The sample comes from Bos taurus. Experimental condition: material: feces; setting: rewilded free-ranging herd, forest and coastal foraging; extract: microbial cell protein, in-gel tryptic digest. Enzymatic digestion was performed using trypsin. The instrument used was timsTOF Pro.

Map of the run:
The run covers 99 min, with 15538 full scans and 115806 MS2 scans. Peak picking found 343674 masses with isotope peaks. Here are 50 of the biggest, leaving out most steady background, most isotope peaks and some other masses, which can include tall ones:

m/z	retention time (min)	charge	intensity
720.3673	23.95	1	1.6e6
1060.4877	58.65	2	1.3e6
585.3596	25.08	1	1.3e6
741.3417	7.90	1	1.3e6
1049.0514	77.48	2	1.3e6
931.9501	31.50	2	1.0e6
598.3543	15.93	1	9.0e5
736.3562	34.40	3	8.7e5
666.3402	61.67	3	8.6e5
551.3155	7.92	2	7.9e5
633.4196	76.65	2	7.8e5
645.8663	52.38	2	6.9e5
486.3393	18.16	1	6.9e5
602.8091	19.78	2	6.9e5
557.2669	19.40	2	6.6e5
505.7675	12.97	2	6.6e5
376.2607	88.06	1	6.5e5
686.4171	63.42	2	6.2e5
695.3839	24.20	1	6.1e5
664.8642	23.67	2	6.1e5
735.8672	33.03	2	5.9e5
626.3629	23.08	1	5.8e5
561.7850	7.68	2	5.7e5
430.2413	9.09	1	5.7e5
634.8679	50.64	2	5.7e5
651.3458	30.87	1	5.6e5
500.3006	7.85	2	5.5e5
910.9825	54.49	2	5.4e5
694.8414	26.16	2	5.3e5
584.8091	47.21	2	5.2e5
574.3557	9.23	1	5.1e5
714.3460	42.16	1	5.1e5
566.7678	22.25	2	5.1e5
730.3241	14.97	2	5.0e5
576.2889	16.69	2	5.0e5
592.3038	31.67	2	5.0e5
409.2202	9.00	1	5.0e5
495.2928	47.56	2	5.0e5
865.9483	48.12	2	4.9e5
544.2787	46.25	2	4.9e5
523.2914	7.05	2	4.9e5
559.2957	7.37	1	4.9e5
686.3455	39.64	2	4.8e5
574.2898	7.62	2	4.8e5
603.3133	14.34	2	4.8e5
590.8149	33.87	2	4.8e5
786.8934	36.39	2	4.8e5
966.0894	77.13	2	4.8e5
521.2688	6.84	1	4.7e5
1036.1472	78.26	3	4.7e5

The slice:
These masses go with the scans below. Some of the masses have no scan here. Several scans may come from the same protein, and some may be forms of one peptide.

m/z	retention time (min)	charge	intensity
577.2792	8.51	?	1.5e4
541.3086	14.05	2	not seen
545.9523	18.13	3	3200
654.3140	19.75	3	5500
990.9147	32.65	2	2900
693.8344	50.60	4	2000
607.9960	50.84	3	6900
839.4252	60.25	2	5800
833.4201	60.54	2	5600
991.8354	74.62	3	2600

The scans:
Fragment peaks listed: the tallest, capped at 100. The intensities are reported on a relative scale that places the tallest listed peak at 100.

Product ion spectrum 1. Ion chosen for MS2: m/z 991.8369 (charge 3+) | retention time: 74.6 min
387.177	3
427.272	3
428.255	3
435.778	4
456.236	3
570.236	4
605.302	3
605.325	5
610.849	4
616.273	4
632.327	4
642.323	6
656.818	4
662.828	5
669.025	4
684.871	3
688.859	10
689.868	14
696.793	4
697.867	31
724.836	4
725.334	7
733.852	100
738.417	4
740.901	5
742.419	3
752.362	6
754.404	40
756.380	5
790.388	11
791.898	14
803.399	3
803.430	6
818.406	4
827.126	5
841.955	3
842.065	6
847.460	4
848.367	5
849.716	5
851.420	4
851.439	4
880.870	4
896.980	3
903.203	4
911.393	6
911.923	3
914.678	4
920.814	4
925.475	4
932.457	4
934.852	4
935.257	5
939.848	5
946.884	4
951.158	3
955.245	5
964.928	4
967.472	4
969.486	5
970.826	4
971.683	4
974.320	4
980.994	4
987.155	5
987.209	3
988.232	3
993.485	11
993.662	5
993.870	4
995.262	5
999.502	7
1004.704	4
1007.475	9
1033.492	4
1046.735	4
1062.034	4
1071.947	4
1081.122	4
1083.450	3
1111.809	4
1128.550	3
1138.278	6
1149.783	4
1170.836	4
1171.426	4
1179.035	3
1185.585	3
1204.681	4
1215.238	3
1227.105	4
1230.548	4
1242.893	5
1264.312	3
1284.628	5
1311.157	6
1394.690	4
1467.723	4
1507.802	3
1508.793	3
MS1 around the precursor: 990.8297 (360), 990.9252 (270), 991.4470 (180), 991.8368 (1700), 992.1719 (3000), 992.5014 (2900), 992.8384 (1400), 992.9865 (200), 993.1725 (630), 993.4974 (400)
Possible identities:
1. AEILFDESKFTLLPGQDAFVM[+15.9949]AQTGTK: good, 90%
Source protein: Integrin subunit alpha M (ITGAM, A0AAA9TSI5)
Ions assigned:
- y14++, 733.852
- b13++, 754.404
- b12++, 697.867
- y15++, 790.388
- b12-H2O++, 688.859
- y14-NH3++, 725.334
- y7, 752.362
- y6, 605.325
- b23++, 1284.628
- internal PGQDAF, 616.273
- b11-H2O++, 632.327
- y12++, 656.818
- b19++, 1062.034
- b7, 818.406
- y14-H2O++, 724.836
- y8, 851.420
- b13 isotope, 1508.793
- b13, 1507.802

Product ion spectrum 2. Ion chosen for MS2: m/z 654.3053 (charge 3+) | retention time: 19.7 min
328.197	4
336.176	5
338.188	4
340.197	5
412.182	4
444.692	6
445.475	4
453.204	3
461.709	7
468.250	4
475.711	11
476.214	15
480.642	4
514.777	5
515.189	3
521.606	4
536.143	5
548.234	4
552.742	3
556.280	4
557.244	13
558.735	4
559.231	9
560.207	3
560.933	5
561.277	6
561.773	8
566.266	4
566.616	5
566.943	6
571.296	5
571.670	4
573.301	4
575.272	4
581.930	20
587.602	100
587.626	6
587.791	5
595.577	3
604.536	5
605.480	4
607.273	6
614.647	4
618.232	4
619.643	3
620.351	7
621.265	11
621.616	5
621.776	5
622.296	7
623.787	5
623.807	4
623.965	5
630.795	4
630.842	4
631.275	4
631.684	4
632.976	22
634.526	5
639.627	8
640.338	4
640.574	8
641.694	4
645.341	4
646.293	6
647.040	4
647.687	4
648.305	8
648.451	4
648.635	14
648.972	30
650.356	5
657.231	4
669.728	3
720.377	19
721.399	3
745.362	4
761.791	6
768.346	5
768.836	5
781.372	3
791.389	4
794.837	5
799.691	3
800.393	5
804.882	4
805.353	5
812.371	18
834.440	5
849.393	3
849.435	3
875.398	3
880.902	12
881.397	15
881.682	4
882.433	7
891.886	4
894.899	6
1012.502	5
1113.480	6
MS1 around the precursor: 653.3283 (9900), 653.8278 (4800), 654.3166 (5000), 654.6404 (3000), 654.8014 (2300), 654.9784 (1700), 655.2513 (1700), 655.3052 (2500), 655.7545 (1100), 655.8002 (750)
Possible identities:
1. TVHAM[+15.9949]EHQYQFNNLGR: good, 90%
Source protein: Integrin subunit alpha M (ITGAM, A0AAA9TSI5)
Ions assigned:
- y14+++, 587.602
- precursor-NH3+++ isotope, 648.972
- precursor-CH4SO+++, 632.976
- y6, 720.377
- y13++, 812.371
- y14++ isotope, 881.397
- precursor-NH3+++, 648.635
- b9++, 557.244
- y14++, 880.902
- b8++, 475.711
- b10++, 621.265
- y9-NH3++, 561.773
- precursor-H2O+++, 648.305
- b9, 1113.480
- y12-NH3++, 768.346
- b9-H2O++, 548.234
- y5-NH3, 556.280
- y3-NH3, 328.197

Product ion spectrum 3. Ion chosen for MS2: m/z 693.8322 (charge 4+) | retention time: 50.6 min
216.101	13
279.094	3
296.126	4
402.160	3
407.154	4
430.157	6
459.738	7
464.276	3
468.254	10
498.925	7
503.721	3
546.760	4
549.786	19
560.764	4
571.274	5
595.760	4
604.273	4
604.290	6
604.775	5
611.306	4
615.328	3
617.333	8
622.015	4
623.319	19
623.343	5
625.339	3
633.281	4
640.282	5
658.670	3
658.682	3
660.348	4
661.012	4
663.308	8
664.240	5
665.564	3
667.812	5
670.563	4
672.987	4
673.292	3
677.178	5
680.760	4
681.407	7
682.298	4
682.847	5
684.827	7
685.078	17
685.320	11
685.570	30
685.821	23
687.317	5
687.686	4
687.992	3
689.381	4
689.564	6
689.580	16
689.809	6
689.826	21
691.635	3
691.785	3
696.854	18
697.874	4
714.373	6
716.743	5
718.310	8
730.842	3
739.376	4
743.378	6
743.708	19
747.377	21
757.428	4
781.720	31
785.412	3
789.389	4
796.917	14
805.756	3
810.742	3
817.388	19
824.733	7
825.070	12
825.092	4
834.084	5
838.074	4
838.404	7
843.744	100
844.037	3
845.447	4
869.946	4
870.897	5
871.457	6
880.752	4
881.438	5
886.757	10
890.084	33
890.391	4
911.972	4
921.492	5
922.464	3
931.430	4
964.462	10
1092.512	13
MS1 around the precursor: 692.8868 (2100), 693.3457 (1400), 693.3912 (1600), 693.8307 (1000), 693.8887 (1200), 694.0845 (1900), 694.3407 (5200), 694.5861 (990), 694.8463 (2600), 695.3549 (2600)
Possible identities:
1. NEGEDSYRTQVTFFYPSGLSYRR: firm, 99%
Source protein: Integrin subunit alpha M (ITGAM, A0AAA9TSI5)
Ions assigned:
- y21+++, 843.744
- y19+++, 781.720
- y12++, 747.377
- precursor-NH3++++ isotope, 689.826
- y9++, 549.786
- y10++, 623.319
- y11++, 696.854
- precursor-NH3++++, 689.580
- y13++, 796.917
- a2, 216.101
- y20+++ isotope, 825.070
- y8++, 468.254
- y22+++, 886.757
- y8-NH3++, 459.738
- y20+++, 824.733
- b4, 430.157
- y17+++, 714.373
- y18+++, 743.378
- b11++, 640.282
- b12-NH3++, 682.298
- a4, 402.160

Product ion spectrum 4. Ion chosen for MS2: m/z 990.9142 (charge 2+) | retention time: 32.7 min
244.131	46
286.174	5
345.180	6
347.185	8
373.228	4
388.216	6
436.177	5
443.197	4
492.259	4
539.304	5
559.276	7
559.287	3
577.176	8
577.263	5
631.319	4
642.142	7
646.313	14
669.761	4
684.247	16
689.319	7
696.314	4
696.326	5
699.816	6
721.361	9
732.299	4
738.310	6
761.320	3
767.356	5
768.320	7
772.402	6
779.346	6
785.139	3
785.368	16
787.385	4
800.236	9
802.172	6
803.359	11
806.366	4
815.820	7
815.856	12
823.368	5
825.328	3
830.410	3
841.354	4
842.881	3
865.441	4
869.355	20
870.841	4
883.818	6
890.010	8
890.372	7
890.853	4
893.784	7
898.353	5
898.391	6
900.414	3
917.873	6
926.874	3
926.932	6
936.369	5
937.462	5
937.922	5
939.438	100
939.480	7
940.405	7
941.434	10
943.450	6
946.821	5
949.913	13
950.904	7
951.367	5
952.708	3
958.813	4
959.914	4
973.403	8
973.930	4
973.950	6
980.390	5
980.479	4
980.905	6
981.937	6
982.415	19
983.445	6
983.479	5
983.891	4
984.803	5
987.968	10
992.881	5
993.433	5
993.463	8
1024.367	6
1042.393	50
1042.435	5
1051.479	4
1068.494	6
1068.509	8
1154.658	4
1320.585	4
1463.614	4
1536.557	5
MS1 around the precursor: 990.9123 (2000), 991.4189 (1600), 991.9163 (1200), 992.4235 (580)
Possible identities:
1. [-17.0265]-QYKDM[+15.9949]M[+15.9949]TEPGPEVDTPQ: firm, 99%
Source protein: Integrin subunit alpha M (ITGAM, A0AAA9TSI5)
Ions assigned:
- y9, 939.438
- b8, 1042.393
- y2, 244.131
- b15++, 869.355
- precursor-NH3++, 982.415
- y7, 785.368
- y5, 559.276
- b16++, 917.873
- y10, 1068.494
- y3, 345.180
- y7-H2O, 767.356
- y13, 1463.614
- y10-NH3, 1051.479
- b13++, 761.320

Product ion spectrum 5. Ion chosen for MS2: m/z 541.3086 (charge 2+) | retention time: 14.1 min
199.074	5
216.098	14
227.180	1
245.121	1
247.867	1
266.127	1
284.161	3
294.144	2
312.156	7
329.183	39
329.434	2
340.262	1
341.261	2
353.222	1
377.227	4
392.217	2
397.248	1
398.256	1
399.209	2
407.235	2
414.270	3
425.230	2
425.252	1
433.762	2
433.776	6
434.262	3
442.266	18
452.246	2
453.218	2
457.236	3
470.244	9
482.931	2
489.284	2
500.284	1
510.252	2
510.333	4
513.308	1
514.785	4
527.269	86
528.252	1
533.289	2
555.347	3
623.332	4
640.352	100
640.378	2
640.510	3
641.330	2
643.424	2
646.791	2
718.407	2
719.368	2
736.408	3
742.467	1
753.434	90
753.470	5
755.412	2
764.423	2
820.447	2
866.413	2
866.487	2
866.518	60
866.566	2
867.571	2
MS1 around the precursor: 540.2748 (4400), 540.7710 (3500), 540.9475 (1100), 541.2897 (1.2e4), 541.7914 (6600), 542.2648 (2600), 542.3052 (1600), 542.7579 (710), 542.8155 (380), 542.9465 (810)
Possible identities:
1. SQIILGAHSR: firm, 99%
Source protein: Granzyme A (B6DXC9)
Ions assigned:
- y6, 640.352
- y7, 753.434
- y5, 527.269
- y8, 866.518
- b3, 329.183
- b4, 442.266
- b2, 216.098
- y4, 470.244
- b3-NH3, 312.156
- b2-NH3, 199.074
- y7++, 377.227
- y6-NH3, 623.332
- b5, 555.347
- a4, 414.270
- y7-NH3, 736.408
- y8++, 433.762
- y3, 399.209
- y4-NH3, 453.218
- y9-NH3++, 489.284
- y2-NH3, 245.121
- internal IIL, 340.262
- y8-NH3++, 425.252

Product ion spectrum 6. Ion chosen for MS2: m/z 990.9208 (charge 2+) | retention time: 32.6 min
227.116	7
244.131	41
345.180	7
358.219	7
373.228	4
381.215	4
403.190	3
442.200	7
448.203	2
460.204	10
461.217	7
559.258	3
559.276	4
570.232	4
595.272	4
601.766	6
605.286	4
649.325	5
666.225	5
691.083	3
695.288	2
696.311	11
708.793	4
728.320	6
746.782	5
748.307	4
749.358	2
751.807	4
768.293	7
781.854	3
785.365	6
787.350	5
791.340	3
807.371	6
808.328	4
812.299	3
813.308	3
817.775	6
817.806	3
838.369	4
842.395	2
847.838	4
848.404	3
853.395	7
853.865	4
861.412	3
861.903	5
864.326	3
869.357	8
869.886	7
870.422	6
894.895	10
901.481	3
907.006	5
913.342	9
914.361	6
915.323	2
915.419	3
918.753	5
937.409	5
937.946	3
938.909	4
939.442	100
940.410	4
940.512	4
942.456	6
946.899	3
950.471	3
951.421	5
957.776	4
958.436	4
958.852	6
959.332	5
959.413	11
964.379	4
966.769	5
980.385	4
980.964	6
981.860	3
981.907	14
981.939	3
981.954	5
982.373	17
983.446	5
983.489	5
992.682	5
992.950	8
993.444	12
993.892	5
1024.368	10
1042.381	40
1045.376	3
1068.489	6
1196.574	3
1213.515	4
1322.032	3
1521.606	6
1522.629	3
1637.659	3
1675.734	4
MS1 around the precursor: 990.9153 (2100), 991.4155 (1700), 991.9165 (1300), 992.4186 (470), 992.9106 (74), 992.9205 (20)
The same precursor as scan 4 and at about the same time. Shared peaks include that scan's b8, b15++, y2, y3, y5, y7, y9 and y10.
Possible identities:
1. [-17.0265]-QYKDM[+15.9949]M[+15.9949]TEPGPEVDTPQ: good, 90%
Source protein: Integrin subunit alpha M (ITGAM, A0AAA9TSI5)
Ions assigned:
- y9, 939.442
- y2, 244.131
- b8, 1042.381
- precursor-H2O++, 981.907
- y4, 460.204
- b8-H2O, 1024.368
- b7, 913.342
- b15++, 869.357
- y3, 345.180
- y4-H2O, 442.200
- y10, 1068.489
- y7, 785.365
- b13, 1521.606
- y5, 559.276
- b9++, 570.232
- internal PGPEVD, 595.272
- y15++, 853.865
- b3, 403.190
- b6, 812.299
- y8, 842.395

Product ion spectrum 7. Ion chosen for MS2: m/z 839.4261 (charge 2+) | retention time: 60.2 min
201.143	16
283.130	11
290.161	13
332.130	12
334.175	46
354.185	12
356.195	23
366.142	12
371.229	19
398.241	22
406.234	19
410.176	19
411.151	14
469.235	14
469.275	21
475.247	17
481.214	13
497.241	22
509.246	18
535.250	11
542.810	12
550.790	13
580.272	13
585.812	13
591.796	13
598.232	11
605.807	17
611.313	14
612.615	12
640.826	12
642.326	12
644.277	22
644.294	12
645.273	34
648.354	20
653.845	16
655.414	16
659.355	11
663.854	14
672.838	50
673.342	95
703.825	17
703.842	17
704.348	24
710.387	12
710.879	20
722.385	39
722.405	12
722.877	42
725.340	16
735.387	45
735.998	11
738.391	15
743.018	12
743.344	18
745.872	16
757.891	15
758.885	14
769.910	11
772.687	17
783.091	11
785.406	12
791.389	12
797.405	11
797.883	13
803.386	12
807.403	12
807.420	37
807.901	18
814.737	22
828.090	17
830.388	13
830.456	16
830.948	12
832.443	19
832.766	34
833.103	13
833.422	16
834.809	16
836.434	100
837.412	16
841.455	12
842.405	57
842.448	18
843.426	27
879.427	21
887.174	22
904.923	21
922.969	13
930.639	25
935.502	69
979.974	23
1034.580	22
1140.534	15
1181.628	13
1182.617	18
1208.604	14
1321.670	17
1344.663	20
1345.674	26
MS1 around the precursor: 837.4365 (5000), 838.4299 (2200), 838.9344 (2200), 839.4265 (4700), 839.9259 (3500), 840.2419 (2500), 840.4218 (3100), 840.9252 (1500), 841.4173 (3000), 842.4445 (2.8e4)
Possible identities:
1. YAVYM[+15.9949]VVTSLEASTK: firm, 99%
Source protein: Integrin subunit alpha M (ITGAM, A0AAA9TSI5)
Ions assigned:
- y8, 836.434
- y9, 935.502
- b7, 842.405
- y12++, 672.838
- b3, 334.175
- y7, 735.387
- y13++, 722.385
- precursor-CH4SO++, 807.420
- y12 isotope, 1345.674
- b4, 497.241
- b5, 644.277
- y10, 1034.580
- y6, 648.354
- y12, 1344.663
- internal VYM[+15.9949], 410.176
- y4, 406.234
- b6, 743.344
- b6-H2O, 725.340
- y14++, 757.891
- internal AVYM[+15.9949], 481.214
- b5-CH4SO, 580.272
- y11, 1181.628

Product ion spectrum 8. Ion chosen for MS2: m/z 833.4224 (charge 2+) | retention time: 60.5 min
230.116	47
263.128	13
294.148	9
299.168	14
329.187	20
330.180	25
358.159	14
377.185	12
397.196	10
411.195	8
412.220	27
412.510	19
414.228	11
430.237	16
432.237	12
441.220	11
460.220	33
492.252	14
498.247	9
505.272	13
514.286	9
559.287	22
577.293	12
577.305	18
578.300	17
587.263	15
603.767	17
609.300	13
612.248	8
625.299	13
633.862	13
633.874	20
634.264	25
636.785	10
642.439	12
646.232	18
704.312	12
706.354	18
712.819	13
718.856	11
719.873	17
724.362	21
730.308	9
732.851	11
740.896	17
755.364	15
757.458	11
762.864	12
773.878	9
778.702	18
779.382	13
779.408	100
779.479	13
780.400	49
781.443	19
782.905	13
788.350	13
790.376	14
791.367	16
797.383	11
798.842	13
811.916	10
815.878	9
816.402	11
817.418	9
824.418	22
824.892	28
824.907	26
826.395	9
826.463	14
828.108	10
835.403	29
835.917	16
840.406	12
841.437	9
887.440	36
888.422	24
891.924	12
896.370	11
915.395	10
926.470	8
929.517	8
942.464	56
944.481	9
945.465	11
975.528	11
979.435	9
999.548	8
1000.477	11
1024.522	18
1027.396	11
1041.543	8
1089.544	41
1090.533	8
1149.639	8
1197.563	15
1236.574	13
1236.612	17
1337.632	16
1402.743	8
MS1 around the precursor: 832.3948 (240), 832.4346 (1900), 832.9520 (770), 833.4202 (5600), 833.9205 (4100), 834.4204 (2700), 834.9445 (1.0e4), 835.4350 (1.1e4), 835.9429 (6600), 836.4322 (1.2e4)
Possible identities:
1. TQVTFFYPSGLSYR: firm, 99%
Source protein: Integrin subunit alpha M (ITGAM, A0AAA9TSI5)
Ions assigned:
- y7, 779.408
- y8, 942.464
- b2, 230.116
- y9, 1089.544
- b7, 887.440
- b4-H2O, 412.220
- precursor-NH3++, 824.907
- b5-H2O, 559.287
- precursor-H2O++, 824.418
- b6, 724.362
- b3, 329.187
- y5-H2O, 577.305
- b6-H2O, 706.354
- y10, 1236.612
- y5-NH3, 578.300
- b4, 430.237
- y11, 1337.632
- y13++, 782.905
- b5, 577.293
- y12++, 718.856
- y13-H2O++, 773.878

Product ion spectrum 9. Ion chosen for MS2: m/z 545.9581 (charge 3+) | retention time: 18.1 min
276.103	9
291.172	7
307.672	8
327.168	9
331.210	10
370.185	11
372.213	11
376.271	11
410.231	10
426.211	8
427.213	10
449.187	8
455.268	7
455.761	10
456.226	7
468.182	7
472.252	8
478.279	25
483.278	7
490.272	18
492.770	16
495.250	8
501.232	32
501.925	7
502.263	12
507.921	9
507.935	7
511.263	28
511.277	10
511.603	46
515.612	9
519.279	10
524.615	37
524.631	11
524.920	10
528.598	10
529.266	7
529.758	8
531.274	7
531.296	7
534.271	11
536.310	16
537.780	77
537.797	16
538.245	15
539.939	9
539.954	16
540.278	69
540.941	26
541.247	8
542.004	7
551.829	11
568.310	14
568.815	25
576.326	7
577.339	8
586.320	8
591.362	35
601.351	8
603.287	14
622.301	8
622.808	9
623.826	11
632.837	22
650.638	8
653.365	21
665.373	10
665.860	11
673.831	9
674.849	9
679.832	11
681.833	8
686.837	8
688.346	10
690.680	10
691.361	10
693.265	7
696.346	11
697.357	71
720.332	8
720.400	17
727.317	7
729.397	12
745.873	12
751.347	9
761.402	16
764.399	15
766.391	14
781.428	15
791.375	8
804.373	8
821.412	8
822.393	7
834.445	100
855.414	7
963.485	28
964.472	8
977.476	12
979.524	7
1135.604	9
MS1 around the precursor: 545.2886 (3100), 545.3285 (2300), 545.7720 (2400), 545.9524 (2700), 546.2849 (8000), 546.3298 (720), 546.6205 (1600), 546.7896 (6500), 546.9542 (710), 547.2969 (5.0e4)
Possible identities:
1. NKEEPEKQIM[+15.9949]FVK: good, 90%
Source protein: Granzyme A (B6DXC9)
Ions assigned:
- y11++, 697.357
- y4, 540.278
- precursor-CH4SO+++, 524.615
- b4, 501.232
- y10++, 632.837
- y5, 653.365
- y9-CH4SO++, 536.310
- precursor-H2O+++, 539.954
- y12++, 761.402
- y6, 781.428
- y6-NH3, 764.399
- y9++, 568.310
- y12-CH4SO++, 729.397
- y10-H2O++, 623.826
- y8-NH3++, 511.277
- y11-H2O++, 688.346
- y9, 1135.604
- b11-H2O++, 686.837
- b10++, 622.301
- b7, 855.414
- b6, 727.317
- y12+++, 507.935
- y7++, 455.268

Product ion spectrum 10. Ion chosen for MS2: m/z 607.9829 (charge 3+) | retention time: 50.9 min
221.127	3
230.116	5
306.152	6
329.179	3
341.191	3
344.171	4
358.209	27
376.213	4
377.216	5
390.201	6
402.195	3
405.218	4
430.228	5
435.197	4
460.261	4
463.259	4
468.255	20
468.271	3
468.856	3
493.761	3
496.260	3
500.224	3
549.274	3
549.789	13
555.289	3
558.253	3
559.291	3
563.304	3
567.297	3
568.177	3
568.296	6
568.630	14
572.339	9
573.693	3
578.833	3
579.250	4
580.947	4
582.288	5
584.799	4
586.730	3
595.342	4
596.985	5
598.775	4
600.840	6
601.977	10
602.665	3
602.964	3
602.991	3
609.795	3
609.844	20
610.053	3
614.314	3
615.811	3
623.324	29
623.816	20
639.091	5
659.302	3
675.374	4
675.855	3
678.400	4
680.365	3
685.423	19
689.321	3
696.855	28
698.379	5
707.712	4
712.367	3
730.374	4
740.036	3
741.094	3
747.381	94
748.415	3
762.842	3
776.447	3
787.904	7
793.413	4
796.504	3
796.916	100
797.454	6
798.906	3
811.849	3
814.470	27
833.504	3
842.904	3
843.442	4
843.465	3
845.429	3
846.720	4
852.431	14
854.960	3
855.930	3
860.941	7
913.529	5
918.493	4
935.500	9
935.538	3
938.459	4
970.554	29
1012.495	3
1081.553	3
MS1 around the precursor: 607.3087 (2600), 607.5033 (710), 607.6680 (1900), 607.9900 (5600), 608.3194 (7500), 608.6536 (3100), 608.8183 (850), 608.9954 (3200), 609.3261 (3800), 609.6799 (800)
Against scan 8, this peptide measures about 156.10 Da heavier. Shared peaks include scan 8's b2, b3 and b4. Shifted by that mass, divided by the ion's charge: that scan's y7 to 935.500 (y8 here), y12++ to 796.916 (y13++ here), y13++ to 860.941 (y14++ here).
Possible identities:
1. TQVTFFYPSGLSYRR: firm, 99%
Source protein: Integrin subunit alpha M (ITGAM, A0AAA9TSI5)
Ions assigned:
- y13++, 796.916
- y12++, 747.381
- y10++, 623.324
- y11++, 696.855
- y8++, 468.255
- y14-NH3++, 852.431
- y9++, 549.789
- precursor-H2O+++, 601.977
- y8, 935.500
- y14++, 860.941
- y13-H2O++, 787.904
- b4, 430.228
- b2, 230.116
- y8-NH3, 918.493
- y6++, 376.213
- b5-H2O, 559.291
- b3, 329.179
- y4-H2O, 563.304
- y10-H2O++, 614.314
- y9-NH3, 1081.553

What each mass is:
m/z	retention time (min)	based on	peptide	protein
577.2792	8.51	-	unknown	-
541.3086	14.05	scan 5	SQIILGAHSR	Granzyme A (B6DXC9)
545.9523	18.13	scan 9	NKEEPEKQIM[+15.9949]FVK	Granzyme A (B6DXC9)
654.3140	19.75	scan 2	TVHAM[+15.9949]EHQYQFNNLGR	ITGAM
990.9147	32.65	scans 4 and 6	[-17.0265]-QYKDM[+15.9949]M[+15.9949]TEPGPEVDTPQ	ITGAM
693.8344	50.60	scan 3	NEGEDSYRTQVTFFYPSGLSYRR	ITGAM
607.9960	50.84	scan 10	TQVTFFYPSGLSYRR	ITGAM
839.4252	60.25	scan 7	YAVYM[+15.9949]VVTSLEASTK	ITGAM
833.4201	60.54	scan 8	TQVTFFYPSGLSYR	ITGAM
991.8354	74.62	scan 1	AEILFDESKFTLLPGQDAFVM[+15.9949]AQTGTK	ITGAM

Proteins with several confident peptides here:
- Scans 1, 2, 3, 4, 6, 7, 8 and 10: 7 peptides of Integrin subunit alpha M (ITGAM, A0AAA9TSI5). These scans cover residues 808-830, 923-937, 947-962, 1070-1096 and 1136-1152 of its 1152 residues.
- Scans 5 and 9: 2 peptides of Granzyme A (B6DXC9). These scans cover residues 32-54 of its 101 residues.